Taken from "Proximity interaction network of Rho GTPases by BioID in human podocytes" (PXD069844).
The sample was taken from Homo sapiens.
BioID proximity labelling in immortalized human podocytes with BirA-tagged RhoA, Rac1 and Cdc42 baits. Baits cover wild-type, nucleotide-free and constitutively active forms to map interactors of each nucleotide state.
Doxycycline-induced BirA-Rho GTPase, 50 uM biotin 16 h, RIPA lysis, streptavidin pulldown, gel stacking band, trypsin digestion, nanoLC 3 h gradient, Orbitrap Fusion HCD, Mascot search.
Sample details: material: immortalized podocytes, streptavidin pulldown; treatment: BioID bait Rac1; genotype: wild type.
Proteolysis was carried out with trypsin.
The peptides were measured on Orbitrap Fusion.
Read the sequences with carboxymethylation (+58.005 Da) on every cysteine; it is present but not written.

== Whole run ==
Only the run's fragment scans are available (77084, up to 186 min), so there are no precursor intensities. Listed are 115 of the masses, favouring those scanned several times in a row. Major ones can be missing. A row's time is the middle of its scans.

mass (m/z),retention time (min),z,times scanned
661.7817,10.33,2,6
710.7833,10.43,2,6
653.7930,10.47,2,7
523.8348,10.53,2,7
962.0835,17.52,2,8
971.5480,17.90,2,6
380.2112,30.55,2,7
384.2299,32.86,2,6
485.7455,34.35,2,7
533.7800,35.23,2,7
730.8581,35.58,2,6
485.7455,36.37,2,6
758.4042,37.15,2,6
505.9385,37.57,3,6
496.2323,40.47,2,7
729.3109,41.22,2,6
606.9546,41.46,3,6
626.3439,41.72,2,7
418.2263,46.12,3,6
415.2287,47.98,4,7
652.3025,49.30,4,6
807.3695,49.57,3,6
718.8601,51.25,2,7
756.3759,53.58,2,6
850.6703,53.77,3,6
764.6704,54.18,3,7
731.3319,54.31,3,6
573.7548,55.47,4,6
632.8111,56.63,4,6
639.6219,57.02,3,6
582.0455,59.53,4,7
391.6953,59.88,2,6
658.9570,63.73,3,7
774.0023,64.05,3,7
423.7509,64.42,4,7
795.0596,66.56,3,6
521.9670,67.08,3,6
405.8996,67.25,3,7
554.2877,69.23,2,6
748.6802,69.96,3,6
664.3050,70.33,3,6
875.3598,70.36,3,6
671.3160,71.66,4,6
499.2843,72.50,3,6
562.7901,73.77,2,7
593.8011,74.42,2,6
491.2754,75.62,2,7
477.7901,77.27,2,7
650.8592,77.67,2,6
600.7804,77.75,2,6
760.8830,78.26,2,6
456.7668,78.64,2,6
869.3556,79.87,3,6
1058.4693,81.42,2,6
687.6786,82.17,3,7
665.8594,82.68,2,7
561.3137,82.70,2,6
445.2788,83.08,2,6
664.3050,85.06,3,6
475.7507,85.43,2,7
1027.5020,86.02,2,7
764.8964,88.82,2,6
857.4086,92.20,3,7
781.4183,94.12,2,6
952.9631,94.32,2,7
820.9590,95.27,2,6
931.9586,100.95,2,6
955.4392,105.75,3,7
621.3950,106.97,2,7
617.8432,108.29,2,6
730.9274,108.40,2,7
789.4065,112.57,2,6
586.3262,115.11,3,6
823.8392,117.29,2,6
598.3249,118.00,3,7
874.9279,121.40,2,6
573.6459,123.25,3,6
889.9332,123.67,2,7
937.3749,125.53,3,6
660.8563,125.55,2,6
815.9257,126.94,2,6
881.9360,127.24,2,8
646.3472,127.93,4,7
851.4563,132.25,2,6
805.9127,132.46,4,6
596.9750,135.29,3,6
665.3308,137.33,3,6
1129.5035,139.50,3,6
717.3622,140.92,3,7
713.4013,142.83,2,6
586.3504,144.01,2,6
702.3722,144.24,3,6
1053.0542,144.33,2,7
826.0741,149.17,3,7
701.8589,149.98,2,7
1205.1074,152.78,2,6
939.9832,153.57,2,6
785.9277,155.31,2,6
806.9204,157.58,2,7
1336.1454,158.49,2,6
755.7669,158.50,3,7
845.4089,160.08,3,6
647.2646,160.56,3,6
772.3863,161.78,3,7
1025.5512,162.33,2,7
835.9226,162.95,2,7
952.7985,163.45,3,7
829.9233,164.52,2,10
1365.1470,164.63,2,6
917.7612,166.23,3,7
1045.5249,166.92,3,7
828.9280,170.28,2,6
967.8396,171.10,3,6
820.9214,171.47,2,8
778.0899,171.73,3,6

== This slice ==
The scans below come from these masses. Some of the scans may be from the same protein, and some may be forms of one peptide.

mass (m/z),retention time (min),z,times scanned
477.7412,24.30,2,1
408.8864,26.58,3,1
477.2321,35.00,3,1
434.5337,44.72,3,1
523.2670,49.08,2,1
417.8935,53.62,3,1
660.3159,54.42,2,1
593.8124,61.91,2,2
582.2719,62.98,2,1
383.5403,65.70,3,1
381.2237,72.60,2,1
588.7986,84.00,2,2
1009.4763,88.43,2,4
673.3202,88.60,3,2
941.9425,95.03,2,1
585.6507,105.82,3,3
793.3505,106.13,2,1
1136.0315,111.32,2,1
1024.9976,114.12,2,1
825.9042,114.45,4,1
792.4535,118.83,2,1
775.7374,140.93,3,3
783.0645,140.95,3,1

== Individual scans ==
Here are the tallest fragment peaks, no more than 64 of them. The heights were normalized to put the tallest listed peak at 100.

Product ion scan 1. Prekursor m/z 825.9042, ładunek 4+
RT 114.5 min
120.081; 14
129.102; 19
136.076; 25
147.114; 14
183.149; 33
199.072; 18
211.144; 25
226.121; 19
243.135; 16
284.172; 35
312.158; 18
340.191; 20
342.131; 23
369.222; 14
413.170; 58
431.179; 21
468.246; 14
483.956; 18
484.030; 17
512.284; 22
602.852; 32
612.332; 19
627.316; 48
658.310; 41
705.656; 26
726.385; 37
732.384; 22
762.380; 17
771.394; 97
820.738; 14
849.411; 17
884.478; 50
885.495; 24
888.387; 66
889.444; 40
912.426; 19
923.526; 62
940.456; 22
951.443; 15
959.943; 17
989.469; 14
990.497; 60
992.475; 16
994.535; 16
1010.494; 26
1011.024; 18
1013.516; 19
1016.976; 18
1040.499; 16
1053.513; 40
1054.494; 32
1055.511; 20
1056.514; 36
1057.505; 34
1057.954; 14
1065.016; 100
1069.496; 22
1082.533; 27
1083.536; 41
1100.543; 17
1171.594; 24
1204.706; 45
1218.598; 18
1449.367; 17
What each peak is: 147.11 [y1], 284.17 [y2], 512.28 [y4], 627.32 [y5], 726.39 [y6], 889.44 [y7], 990.50 [y8], 959.94 [y16 2+], 1065.02 [y18 2+], 658.31 [b6], 771.39 [b7], 884.48 [b8], 1013.52 [b9], 1100.54 [b10], 1171.59 [b11], 129.10 [y1-H2O], 951.44 [y16-NH3 2+], 1056.51 [y18-NH3 2+], 413.17 [b4-NH3], 1082.53 [b10-H2O], 1083.54 [b10-NH3], 183.15 [int(PL-CO)], 211.14 [int(PL)], 243.14 [int(IE)], 340.19 [int(PLE)], 468.25 [int(PLEQ)], 136.08 [imm(Y)]
Sequences that fit:
1. KEN[+0.9840]GIDIIESAPLEQTNNDNLTYVDEVHK via the M+1 peak	90%
From: Ankyrin repeat domain-containing protein 26 (ANKRD26, Q9UPS8)

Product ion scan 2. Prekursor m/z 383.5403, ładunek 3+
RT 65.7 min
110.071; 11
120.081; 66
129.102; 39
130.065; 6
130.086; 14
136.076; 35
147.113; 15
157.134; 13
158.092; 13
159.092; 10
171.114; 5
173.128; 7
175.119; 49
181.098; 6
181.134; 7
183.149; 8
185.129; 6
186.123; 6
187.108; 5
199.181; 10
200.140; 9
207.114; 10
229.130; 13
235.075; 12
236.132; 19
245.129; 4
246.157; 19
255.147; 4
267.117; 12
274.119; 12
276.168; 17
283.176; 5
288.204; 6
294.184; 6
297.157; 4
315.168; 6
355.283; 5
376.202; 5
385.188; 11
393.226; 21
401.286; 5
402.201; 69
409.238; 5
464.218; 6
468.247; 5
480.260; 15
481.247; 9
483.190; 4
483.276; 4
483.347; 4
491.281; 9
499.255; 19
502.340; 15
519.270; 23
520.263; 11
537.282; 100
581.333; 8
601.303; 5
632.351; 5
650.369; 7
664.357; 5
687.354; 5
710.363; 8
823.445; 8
What each peak is: 175.12 [y1], 246.16 [y2], 393.23 [y3], 480.26 [y4], 537.28 [y5], 650.37 [y6], 186.12 [b2], 315.17 [b3], 402.20 [b4], 499.26 [b5], 158.09 [y1-NH3], 229.13 [y2-NH3], 376.20 [y3-NH3], 519.27 [y5-H2O], 632.35 [y6-H2O], 297.16 [b3-H2O], 481.25 [b5-H2O], 171.11 [int(LG)], 120.08 [imm(F)]
Sequences that fit:
1. KGESPLGSFAR	99%
From: Ankyrin repeat domain-containing protein 26 (ANKRD26, Q9UPS8)

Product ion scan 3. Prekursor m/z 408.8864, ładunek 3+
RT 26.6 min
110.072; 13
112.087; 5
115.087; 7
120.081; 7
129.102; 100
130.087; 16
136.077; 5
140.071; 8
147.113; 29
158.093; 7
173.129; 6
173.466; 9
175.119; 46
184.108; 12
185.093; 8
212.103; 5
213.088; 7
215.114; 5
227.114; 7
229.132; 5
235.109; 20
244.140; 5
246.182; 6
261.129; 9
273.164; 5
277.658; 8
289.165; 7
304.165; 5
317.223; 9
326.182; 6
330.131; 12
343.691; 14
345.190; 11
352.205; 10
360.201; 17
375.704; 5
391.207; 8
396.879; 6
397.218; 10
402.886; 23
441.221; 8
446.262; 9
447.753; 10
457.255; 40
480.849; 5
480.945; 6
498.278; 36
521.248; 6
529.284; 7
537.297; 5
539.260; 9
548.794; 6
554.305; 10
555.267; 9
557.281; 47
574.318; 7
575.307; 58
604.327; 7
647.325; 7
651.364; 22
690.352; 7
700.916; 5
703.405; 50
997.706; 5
What each peak is: no assignments
Sequences that fit: none found

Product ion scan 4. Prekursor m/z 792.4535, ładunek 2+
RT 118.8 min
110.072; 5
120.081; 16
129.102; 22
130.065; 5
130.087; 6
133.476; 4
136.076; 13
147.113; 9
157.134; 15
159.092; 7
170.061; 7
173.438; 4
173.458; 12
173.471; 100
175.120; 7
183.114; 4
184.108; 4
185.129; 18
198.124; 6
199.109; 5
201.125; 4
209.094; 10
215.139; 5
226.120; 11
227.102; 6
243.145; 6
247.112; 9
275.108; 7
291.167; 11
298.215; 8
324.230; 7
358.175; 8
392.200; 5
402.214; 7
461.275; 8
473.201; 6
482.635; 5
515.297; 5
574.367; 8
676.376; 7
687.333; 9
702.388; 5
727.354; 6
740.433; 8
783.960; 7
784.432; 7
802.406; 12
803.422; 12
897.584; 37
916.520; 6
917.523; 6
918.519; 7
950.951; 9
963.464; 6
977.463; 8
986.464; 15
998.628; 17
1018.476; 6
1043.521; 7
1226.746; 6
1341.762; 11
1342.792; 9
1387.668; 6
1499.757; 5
What each peak is: 147.11 [y1], 291.17 [y3], 461.28 [y5], 574.37 [y6], 897.58 [y9], 998.63 [y10], 1226.75 [y12], 1341.76 [y13], 243.15 [b2], 358.18 [b3], 473.20 [b4], 687.33 [b6], 129.10 [y1-H2O], 130.09 [y1-NH3], 226.12 [b2-NH3], 298.22 [int(LLA)], 324.23 [int(PLL)]
Sequences that fit:
1. NKDDLTPLLLAVSGK	99%
From: Ankyrin repeat domain-containing protein 26 (ANKRD26, Q9UPS8)

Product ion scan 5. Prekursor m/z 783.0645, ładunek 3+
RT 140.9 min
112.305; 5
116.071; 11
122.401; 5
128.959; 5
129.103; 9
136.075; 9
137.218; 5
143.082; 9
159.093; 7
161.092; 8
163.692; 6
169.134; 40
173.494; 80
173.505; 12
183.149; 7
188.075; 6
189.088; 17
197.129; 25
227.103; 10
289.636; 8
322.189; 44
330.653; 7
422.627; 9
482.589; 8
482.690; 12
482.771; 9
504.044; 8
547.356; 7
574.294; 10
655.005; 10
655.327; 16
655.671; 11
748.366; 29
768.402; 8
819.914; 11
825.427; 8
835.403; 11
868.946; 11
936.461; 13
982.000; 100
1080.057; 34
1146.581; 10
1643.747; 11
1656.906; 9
What each peak is: 322.19 [y2], 748.37 [y6], 835.40 [y7], 1146.58 [y10], 868.95 [y15 2+], 982.00 [y17 2+], 1080.06 [y19 2+], 189.09 [b2], 161.09 [a2]
Sequences that fit:
1. STPVPEVVQELPLTSPVDDFR, carrying a sodium ion in place of a proton (+21.982 Da) at an undetermined site	40%
2. something else	60%
From: Occludin (OCLN, Q16625), if the peptide is right

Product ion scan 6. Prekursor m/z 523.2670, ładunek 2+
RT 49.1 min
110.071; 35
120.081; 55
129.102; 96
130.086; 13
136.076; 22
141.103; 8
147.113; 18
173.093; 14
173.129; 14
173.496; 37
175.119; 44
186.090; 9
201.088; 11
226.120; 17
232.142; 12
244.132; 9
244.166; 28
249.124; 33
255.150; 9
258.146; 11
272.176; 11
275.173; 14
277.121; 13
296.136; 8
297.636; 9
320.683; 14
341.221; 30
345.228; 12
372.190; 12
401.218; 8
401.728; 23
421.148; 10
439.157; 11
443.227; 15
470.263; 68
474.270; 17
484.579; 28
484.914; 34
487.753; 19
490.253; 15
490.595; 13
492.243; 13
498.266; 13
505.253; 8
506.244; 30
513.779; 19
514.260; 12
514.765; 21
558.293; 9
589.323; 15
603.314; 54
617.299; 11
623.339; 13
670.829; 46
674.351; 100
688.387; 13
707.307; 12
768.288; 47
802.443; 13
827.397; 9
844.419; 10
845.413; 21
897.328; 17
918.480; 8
What each peak is: 175.12 [y1], 232.14 [y2], 345.23 [y3], 474.27 [y4], 603.31 [y5], 674.35 [y6], 802.44 [y7], 401.73 [y7 2+], 487.75 [y9 2+], 372.19 [b4], 443.23 [b5], 514.26 [prec-H2O 2+]
Sequences that fit:
1. AGDKAEEIGR	99%
From: Spectrin beta chain, non-erythrocytic 2 (SPTBN2, O15020)

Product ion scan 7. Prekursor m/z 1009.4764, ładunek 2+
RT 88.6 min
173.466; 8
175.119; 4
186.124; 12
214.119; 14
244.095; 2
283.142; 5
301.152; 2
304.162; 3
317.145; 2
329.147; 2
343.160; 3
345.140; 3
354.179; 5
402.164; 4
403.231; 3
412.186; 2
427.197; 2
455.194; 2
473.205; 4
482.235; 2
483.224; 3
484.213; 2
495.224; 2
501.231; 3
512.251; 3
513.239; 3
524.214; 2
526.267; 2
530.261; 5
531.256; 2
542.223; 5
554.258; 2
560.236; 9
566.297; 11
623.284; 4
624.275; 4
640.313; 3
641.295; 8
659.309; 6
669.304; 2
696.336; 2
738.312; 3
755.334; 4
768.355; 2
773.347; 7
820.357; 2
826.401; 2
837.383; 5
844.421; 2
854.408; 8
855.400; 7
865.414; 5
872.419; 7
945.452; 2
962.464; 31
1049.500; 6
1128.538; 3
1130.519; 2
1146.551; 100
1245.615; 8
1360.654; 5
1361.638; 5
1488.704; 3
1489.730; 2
What each peak is: 175.12 [y1], 304.16 [y2], 403.23 [y3], 566.30 [y4], 768.36 [y6], 865.41 [y7], 962.46 [y8], 1049.50 [y9], 1146.55 [y10], 1245.62 [y11], 1360.65 [y12], 1488.70 [y13], 214.12 [b2], 301.15 [b3], 530.26 [b6], 773.35 [b8], 872.42 [b9], 945.45 [y8-NH3], 1128.54 [y10-H2O], 283.14 [b3-H2O], 354.18 [b4-H2O], 412.19 [b5-NH3], 512.25 [b6-H2O], 513.24 [b6-NH3], 640.31 [b7-H2O], 641.30 [b7-NH3], 755.33 [b8-H2O], 854.41 [b9-H2O], 855.40 [b9-NH3], 186.12 [a2], 844.42 [a9], 244.10 [int(QD)], 317.15 [int(SAGT)], 343.16 [int(QDV)], 345.14 [int(TQD)], 402.16 [int(GTQD)], 560.24 [int(PPSDY)], 659.31 [int(PPSDYV)]
Sequences that fit:
1. NVSAGTQDVPSPPSDYVER	99%
From: Occludin (OCLN, Q16625)

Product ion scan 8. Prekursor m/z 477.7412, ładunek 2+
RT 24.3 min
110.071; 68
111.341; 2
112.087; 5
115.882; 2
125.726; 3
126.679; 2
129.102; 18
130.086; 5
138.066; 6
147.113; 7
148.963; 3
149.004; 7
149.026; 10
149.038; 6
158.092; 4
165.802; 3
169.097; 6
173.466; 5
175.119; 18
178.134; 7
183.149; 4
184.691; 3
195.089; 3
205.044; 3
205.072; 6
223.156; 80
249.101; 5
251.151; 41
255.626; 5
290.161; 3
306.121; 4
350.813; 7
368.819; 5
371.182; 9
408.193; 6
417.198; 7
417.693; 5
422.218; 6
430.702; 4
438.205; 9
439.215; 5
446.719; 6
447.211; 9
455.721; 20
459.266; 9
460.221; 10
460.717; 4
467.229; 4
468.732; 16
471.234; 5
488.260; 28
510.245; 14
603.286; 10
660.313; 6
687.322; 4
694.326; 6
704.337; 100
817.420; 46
What each peak is: 175.12 [y1], 488.26 [y4], 603.29 [y5], 704.34 [y6], 817.42 [y7], 251.15 [b2], 467.23 [b4], 158.09 [y1-NH3], 471.23 [y4-NH3], 223.16 [a2], 468.73 [prec-H2O 2+], 110.07 [imm(H)], 112.09 [imm(R-NH3)]
Sequences that fit:
1. HITDQQGR	99%
From: Krev interaction trapped protein 1 (KRIT1, O00522)

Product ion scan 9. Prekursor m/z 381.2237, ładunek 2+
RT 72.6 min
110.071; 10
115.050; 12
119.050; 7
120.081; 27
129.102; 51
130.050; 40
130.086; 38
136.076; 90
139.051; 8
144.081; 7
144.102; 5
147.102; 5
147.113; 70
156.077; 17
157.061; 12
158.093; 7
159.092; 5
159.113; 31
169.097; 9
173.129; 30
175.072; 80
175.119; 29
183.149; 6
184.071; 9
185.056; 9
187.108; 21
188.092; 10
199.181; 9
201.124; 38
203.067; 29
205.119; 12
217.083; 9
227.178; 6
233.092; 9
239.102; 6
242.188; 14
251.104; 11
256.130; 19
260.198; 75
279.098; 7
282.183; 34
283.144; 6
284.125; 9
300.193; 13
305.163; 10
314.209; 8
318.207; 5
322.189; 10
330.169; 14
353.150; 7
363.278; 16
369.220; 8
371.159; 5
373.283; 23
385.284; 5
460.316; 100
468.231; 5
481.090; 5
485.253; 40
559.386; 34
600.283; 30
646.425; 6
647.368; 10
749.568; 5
What each peak is: 147.11 [y1], 260.20 [y2], 373.28 [y3], 460.32 [y4], 559.39 [y5], 646.43 [y6], 203.07 [b2], 129.10 [y1-H2O], 130.09 [y1-NH3], 242.19 [y2-H2O], 185.06 [b2-H2O], 284.13 [b3-H2O], 371.16 [b4-H2O], 175.07 [a2], 282.18 [int(VSL-H2O)], 300.19 [int(VSL)], 314.21 [int(SLL)]
Sequences that fit:
1. DSVSLLK	99%
From: Ankyrin repeat domain-containing protein 26 (ANKRD26, Q9UPS8)

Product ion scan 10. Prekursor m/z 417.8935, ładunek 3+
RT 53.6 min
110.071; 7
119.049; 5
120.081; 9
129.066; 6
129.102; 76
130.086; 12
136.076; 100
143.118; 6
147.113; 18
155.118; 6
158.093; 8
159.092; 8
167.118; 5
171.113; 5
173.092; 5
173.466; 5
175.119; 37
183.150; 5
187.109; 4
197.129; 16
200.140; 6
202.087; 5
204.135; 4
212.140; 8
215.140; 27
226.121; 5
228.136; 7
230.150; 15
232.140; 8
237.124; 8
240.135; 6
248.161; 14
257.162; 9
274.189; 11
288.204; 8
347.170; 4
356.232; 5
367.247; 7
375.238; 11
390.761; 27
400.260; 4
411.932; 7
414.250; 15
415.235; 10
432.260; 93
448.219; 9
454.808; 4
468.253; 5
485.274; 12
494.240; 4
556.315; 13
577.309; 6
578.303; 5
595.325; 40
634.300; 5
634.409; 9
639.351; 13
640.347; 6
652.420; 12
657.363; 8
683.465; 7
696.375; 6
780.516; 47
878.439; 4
What each peak is: 175.12 [y1], 274.19 [y2], 375.24 [y3], 432.26 [y4], 595.33 [y5], 696.38 [y6], 356.23 [b3], 485.27 [b4], 556.32 [b5], 657.36 [b6], 158.09 [y1-NH3], 257.16 [y2-NH3], 414.25 [y4-H2O], 415.24 [y4-NH3], 577.31 [y5-H2O], 578.30 [y5-NH3], 878.44 [y8-H2O], 226.12 [b2-NH3], 468.25 [b4-NH3], 639.35 [b6-H2O], 173.09 [int(AT)], 200.14 [int(NL-CO)], 228.14 [int(NL)], 136.08 [imm(Y)]
Sequences that fit:
1. KNLEATYGTVR	99%
From: Ankyrin repeat domain-containing protein 26 (ANKRD26, Q9UPS8)

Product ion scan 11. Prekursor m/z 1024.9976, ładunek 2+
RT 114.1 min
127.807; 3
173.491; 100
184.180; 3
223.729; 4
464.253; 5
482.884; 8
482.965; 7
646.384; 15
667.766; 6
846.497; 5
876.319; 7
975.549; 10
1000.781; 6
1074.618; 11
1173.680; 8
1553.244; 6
What each peak is: 646.38 [y6], 846.50 [y8], 975.55 [y9], 1074.62 [y10], 1173.68 [y11], 876.32 [b8]
Sequences that fit:
1. DSDSQDEVVVESLPTTSIK	90%
From: Ankyrin repeat domain-containing protein 26 (ANKRD26, Q9UPS8)

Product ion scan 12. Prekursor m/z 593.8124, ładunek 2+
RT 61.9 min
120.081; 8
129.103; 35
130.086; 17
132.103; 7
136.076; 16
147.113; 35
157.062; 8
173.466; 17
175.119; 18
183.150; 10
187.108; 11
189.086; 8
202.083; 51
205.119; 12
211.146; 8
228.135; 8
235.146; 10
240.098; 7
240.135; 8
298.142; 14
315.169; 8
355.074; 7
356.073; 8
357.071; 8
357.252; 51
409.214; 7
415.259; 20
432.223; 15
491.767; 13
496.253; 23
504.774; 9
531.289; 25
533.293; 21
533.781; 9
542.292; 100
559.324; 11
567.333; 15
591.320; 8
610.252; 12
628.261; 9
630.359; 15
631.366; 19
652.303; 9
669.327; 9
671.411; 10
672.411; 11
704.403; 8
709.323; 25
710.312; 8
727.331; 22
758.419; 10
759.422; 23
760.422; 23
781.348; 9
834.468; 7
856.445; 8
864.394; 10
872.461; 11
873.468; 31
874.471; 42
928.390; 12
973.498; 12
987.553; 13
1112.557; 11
What each peak is: 175.12 [y1], 432.22 [y3], 531.29 [y4], 630.36 [y5], 758.42 [y6], 872.46 [y7], 202.08 [b2], 315.17 [b3], 298.14 [b3-NH3]
Sequences that fit:
1. SNLNQVVQER	99%
From: Ankyrin repeat domain-containing protein 26 (ANKRD26, Q9UPS8)

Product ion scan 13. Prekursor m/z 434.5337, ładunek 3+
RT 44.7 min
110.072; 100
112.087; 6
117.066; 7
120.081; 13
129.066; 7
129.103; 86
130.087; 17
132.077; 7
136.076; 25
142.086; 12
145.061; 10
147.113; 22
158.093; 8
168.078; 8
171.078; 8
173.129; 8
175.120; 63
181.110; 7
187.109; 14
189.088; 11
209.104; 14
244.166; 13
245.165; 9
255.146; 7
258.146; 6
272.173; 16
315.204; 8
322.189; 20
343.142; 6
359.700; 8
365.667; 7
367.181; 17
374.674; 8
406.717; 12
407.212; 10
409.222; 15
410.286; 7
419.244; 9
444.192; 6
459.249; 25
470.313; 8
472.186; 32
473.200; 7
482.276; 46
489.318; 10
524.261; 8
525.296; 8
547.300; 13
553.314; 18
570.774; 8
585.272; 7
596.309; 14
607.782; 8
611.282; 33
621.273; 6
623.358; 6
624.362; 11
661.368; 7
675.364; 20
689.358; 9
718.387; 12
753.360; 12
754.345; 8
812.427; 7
What each peak is: 175.12 [y1], 272.17 [y2], 419.24 [y3], 547.30 [y4], 675.36 [y5], 812.43 [y6], 406.72 [y6 2+], 607.78 [y10 2+], 145.06 [b2], 158.09 [y1-NH3], 255.15 [y2-NH3], 117.07 [a2], 110.07 [imm(H)], 112.09 [imm(R-NH3)], 120.08 [imm(F)]
Sequences that fit:
1. SGETDHQQFPR	99%
From: Ankyrin repeat domain-containing protein 26 (ANKRD26, Q9UPS8)

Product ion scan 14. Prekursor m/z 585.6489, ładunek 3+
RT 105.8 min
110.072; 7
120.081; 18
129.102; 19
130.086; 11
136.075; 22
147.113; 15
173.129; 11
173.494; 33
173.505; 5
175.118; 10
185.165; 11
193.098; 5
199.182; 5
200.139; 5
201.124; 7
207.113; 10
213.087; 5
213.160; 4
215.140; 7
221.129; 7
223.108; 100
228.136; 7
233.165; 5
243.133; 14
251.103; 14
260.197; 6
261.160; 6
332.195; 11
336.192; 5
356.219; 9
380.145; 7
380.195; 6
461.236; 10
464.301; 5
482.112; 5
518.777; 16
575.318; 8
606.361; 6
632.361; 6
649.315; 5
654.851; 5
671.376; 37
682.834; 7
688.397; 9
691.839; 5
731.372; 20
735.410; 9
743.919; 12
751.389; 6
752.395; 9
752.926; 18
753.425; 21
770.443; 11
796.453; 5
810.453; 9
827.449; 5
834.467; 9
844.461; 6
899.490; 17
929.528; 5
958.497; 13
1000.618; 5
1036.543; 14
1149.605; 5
What each peak is: 147.11 [y1], 332.20 [y3], 461.24 [y4], 671.38 [y6], 336.19 [y6 2+], 770.44 [y7], 899.49 [y8], 1036.54 [y9], 518.78 [y9 2+], 575.32 [y10 2+], 688.40 [y12 2+], 752.93 [y13 2+], 834.47 [y14 2+], 251.10 [b2], 380.15 [b3], 129.10 [y1-H2O], 130.09 [y1-NH3], 753.43 [y7-NH3], 743.92 [y13-H2O 2+], 223.11 [a2], 215.14 [int(EI-CO)], 243.13 [int(EI)], 356.22 [int(EIL)], 380.20 [int(LHE)], 110.07 [imm(H)], 136.08 [imm(Y)]
Sequences that fit:
1. SYEILLHEVPIEGQK	99%
From: Krev interaction trapped protein 1 (KRIT1, O00522)

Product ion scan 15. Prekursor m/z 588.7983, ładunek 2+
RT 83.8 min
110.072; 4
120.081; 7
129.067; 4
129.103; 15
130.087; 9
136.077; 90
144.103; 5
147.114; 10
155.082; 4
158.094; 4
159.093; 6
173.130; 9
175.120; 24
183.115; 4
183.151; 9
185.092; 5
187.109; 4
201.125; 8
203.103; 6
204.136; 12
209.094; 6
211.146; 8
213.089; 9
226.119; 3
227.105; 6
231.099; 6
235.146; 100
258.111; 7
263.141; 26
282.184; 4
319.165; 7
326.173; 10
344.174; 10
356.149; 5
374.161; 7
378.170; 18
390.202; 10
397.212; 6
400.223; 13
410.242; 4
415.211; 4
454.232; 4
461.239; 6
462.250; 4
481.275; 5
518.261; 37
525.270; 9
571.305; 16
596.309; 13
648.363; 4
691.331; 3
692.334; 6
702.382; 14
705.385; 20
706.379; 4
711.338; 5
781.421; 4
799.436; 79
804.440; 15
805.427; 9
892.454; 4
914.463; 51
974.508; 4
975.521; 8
What each peak is: 147.11 [y1], 204.14 [y2], 319.17 [y3], 390.20 [y4], 461.24 [y5], 518.26 [y6], 702.38 [y8], 799.44 [y9], 400.22 [y9 2+], 914.46 [y10], 263.14 [b2], 378.17 [b3], 129.10 [y1-H2O], 130.09 [y1-NH3], 187.11 [y2-NH3], 781.42 [y9-H2O], 235.15 [a2], 129.07 [int(AG)], 183.15 [int(PL-CO)], 185.09 [int(DP-CO)], 211.15 [int(PL)], 213.09 [int(DP)], 258.11 [int(AAD)], 282.18 [int(PLA)], 326.17 [int(DPL)], 397.21 [int(DPLA)], 410.24 [int(PLAGA)], 136.08 [imm(Y)]
Sequences that fit:
1. YVDPLAGAADGK	99%
From: Ankyrin repeat domain-containing protein 26 (ANKRD26, Q9UPS8)

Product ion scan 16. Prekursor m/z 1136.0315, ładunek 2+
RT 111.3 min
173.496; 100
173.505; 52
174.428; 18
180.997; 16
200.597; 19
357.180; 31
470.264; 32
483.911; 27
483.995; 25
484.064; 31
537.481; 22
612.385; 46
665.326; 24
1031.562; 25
What each peak is: 612.39 [y5], 357.18 [b3], 470.26 [b4]
Sequences that fit:
1. NIELICQENEGENDPVLQR	60%
2. something else	40%
From: Microtubule-associated protein RP/EB family member 1 (MAPRE1, Q15691), if the peptide is right

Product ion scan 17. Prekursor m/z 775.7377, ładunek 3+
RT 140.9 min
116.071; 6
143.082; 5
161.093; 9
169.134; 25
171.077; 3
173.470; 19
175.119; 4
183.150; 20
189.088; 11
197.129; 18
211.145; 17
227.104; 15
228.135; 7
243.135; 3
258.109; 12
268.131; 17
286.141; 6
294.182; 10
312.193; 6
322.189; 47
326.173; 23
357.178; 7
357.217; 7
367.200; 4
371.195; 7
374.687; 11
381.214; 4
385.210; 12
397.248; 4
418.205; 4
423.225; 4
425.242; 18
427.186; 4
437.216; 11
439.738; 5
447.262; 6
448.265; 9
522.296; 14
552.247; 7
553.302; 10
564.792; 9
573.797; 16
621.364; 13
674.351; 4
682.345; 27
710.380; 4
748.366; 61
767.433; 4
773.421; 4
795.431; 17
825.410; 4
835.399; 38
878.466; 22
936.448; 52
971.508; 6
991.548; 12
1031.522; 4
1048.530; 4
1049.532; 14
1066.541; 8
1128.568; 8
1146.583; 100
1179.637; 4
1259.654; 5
What each peak is: 175.12 [y1], 322.19 [y2], 437.22 [y3], 552.25 [y4], 748.37 [y6], 374.69 [y6 2+], 835.40 [y7], 418.21 [y7 2+], 936.45 [y8], 1049.53 [y9], 1146.58 [y10], 573.80 [y10 2+], 1259.65 [y11], 189.09 [b2], 286.14 [b3], 385.21 [b4], 710.38 [b7], 1066.54 [b10], 1179.64 [b11], 1031.52 [y9-H2O], 1128.57 [y10-H2O], 564.79 [y10-H2O 2+], 171.08 [b2-H2O], 268.13 [b3-H2O], 367.20 [b4-H2O], 1048.53 [b10-H2O], 161.09 [a2], 357.22 [a4], 169.13 [int(PV-CO)], 183.15 [int(LP-CO)], 197.13 [int(PV)], 211.15 [int(LP)], 227.10 [int(PE)], 228.14 [int(VQ)], 243.14 [int(EL)], 258.11 [int(QE)], 294.18 [int(PVP)], 312.19 [int(PLT)], 326.17 [int(VPE)], 357.18 [int(VQE)], 371.20 [int(QEL)], 423.23 [int(PVPE)], 425.24 [int(VPEV)], 427.19 [int(PVDD)], 522.30 [int(PVPEV)], 553.30 [int(PEVVQ)], 621.36 [int(PVPEVV)], 682.35 [int(PEVVQE)]
Sequences that fit:
1. STPVPEVVQELPLTSPVDDFR	99%
From: Occludin (OCLN, Q16625)

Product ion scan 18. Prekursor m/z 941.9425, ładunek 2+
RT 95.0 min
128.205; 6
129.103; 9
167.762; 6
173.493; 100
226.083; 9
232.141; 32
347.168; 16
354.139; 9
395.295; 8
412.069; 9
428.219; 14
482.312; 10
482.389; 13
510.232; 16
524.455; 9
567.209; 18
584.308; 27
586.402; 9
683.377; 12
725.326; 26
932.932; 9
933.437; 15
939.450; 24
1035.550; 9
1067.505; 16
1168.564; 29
What each peak is: 232.14 [y2], 347.17 [y3], 510.23 [y4], 725.33 [y6], 939.45 [y8], 1067.51 [y9], 1168.56 [y10], 226.08 [b2-NH3], 354.14 [b3-H2O], 932.93 [prec-H2O 2+], 933.44 [prec-NH3 2+]
Sequences that fit:
1. QNEETLTQTISQYN[+0.9840]GR	90%
From: Ankyrin repeat domain-containing protein 26 (ANKRD26, Q9UPS8)

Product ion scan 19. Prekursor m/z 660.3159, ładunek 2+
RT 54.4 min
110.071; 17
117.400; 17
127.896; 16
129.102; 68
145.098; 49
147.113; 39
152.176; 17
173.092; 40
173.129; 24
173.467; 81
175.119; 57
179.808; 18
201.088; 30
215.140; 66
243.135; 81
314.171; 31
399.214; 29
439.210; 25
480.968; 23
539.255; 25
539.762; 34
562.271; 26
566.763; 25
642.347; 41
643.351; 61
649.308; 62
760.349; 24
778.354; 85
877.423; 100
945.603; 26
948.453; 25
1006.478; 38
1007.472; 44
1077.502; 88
What each peak is: 175.12 [y1], 399.21 [y3], 562.27 [y4], 649.31 [y5], 778.35 [y6], 877.42 [y7], 439.21 [y7 2+], 1006.48 [y8], 1077.50 [y9], 539.26 [y9 2+], 243.14 [b2], 314.17 [b3], 760.35 [y6-H2O], 215.14 [a2], 173.09 [int(EA-CO)], 201.09 [int(EA)], 110.07 [imm(H)]
Sequences that fit:
1. LEAEVESYHSR	99%
From: Ankyrin repeat domain-containing protein 26 (ANKRD26, Q9UPS8)

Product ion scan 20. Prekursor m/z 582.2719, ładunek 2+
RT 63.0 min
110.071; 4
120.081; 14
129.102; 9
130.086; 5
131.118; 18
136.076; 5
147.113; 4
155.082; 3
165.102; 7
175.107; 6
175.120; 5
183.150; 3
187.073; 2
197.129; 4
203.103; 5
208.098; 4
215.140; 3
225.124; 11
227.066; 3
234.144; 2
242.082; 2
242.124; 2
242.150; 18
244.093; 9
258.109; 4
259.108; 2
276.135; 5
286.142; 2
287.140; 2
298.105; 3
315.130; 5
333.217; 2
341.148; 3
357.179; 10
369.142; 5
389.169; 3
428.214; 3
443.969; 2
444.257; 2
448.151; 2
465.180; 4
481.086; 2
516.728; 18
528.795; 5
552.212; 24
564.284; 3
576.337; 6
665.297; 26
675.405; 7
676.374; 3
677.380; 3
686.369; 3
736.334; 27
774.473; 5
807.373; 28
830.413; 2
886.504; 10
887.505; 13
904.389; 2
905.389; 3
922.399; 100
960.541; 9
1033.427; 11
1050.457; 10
What each peak is: 175.12 [y1], 465.18 [y3], 552.21 [y4], 665.30 [y5], 736.33 [y6], 807.37 [y7], 922.40 [y8], 1050.46 [y9], 242.15 [b2], 357.18 [b3], 428.21 [b4], 287.14 [y2-NH3], 448.15 [y3-NH3], 904.39 [y8-H2O], 1033.43 [y9-NH3], 516.73 [y9-H2O 2+], 225.12 [b2-NH3], 187.07 [int(DA)], 244.09 [int(QD)], 258.11 [int(DAA)], 315.13 [int(QDA)]
Sequences that fit:
1. IQDAALSCER	99%
From: Ankyrin repeat domain-containing protein 26 (ANKRD26, Q9UPS8)

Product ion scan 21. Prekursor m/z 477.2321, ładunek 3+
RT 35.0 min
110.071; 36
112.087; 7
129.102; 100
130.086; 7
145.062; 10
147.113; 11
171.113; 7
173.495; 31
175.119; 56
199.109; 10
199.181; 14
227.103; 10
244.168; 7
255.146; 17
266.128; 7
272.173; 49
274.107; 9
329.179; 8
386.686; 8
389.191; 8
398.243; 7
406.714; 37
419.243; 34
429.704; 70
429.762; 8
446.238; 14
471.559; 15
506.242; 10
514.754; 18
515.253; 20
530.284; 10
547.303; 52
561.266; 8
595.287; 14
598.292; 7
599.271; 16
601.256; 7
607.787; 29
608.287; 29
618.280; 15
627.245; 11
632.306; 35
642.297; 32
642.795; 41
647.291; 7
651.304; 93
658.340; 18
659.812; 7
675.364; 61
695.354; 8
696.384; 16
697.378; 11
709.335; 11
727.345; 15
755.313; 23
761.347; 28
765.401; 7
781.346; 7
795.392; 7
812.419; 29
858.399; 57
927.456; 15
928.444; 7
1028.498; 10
Relative to scan 13, this peptide measures about 128.10 Da heavier. Recurring here: scan 13's y1, y2, y3, y4, y5, y6, y6 2+ and y10 2+.
What each peak is: 175.12 [y1], 272.17 [y2], 419.24 [y3], 547.30 [y4], 675.36 [y5], 812.42 [y6], 406.71 [y6 2+], 927.46 [y7], 1028.50 [y8], 514.75 [y8 2+], 607.79 [y10 2+], 651.30 [y11 2+], 618.28 [b6], 658.34 [y5-NH3], 795.39 [y6-NH3], 506.24 [y8-NH3 2+], 599.27 [y10-NH3 2+], 642.30 [y11-H2O 2+], 642.80 [y11-NH3 2+], 199.11 [b2-NH3], 255.15 [b3-H2O], 601.26 [b6-NH3], 471.56 [prec-NH3 3+], 145.06 [int(SG)], 266.13 [int(HQ)], 274.11 [int(SGE)], 110.07 [imm(H)], 112.09 [imm(R-NH3)], 515.25 [y8 2+ isotope], 608.29 [y10 2+ isotope]
Sequences that fit:
1. KSGETDHQQFPR	99%
From: Ankyrin repeat domain-containing protein 26 (ANKRD26, Q9UPS8)

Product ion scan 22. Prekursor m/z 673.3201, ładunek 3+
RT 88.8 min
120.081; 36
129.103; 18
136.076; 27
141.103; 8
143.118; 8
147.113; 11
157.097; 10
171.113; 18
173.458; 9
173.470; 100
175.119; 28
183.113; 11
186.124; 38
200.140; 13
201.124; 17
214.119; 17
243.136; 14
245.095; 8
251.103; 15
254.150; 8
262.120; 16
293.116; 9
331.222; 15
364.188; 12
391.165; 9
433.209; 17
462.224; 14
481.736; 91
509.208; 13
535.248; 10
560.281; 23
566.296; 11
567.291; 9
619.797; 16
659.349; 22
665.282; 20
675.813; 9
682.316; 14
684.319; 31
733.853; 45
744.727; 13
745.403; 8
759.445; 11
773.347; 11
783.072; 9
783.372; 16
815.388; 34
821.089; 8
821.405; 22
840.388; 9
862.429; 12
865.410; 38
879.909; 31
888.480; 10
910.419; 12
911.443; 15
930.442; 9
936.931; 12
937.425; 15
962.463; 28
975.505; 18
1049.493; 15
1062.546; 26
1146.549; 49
The same neutral mass as scan 7, at another charge and at about the same time. Recurring here: that scan's b2, b8, y1, y4, y7, y8, y9 and y10.
What each peak is: 175.12 [y1], 566.30 [y4], 865.41 [y7], 433.21 [y7 2+], 962.46 [y8], 481.74 [y8 2+], 1049.49 [y9], 1146.55 [y10], 214.12 [b2], 773.35 [b8], 186.12 [a2], 136.08 [imm(Y)]
Sequences that fit:
1. NVSAGTQDVPSPPSDYVER	90%
From: Occludin (OCLN, Q16625)

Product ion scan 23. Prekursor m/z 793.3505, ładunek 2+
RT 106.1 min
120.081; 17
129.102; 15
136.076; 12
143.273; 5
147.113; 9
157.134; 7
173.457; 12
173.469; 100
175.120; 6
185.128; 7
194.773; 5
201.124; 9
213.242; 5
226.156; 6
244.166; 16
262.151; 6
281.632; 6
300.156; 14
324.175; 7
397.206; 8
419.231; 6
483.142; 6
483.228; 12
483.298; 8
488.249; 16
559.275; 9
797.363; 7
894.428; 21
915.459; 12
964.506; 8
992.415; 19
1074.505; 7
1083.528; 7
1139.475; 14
What each peak is: 175.12 [y1], 262.15 [y2], 488.25 [y4], 992.42 [y8], 1139.48 [y9], 185.13 [b2], 300.16 [b3], 157.13 [a2], 120.08 [imm(F)]
Sequences that fit:
1. LADFFTNCQPESR	99%
From: GDNF family receptor alpha-1 (GFRA1, P56159)

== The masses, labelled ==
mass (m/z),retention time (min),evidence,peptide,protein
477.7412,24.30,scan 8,HITDQQGR,KRIT1
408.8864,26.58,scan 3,unassigned,-
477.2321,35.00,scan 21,KSGETDHQQFPR,ANKRD26
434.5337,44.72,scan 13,SGETDHQQFPR,ANKRD26
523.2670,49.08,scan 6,AGDKAEEIGR,SPTBN2
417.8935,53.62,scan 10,KNLEATYGTVR,ANKRD26
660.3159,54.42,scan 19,LEAEVESYHSR,ANKRD26
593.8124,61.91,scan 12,SNLNQVVQER,ANKRD26
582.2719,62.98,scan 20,IQDAALSCER,ANKRD26
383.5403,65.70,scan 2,KGESPLGSFAR,ANKRD26
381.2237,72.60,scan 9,DSVSLLK,ANKRD26
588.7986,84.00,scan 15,YVDPLAGAADGK,ANKRD26
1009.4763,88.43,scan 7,NVSAGTQDVPSPPSDYVER,OCLN
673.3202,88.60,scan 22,NVSAGTQDVPSPPSDYVER,OCLN
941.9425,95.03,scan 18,QNEETLTQTISQYN[+0.9840]GR,ANKRD26
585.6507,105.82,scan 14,SYEILLHEVPIEGQK,KRIT1
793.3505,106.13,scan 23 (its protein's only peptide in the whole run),LADFFTNCQPESR,GFRA1 (rests on one peptide)
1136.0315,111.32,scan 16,NIELICQENEGENDPVLQR (uncertain),"MAPRE1, if the peptide is right"
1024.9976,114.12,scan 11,DSDSQDEVVVESLPTTSIK,ANKRD26
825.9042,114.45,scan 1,KEN[+0.9840]GIDIIESAPLEQTNNDNLTYVDEVHK via the M+1 peak,ANKRD26
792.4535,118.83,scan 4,NKDDLTPLLLAVSGK,ANKRD26
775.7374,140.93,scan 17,STPVPEVVQELPLTSPVDDFR,OCLN
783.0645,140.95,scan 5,"STPVPEVVQELPLTSPVDDFR plus a sodium ion in place of a proton (+21.982 Da), site not determined (only a guess)","OCLN, if the peptide is right"

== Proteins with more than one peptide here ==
- Scans 1, 2, 4, 9, 10, 11, 12, 13, 15, 18, 19, 20 and 21: 13 peptides of Ankyrin repeat domain-containing protein 26 (ANKRD26, Q9UPS8). These scans cover residues 8-18, 176-190, 290-300, 311-329, 370-398, 433-444, 586-597, 721-737, 849-858, 962-977 and 1002-1012 of its 1710 residues.
- Scans 7, 17 and 22: 2 peptides of Occludin (OCLN, Q16625). These scans cover residues 300-318 and 344-364 of its 522 residues. Scan 5 may belong here too.
- Scans 8 and 14: 2 peptides of Krev interaction trapped protein 1 (KRIT1, O00522). These scans cover residues 32-46 and 383-390 of its 736 residues.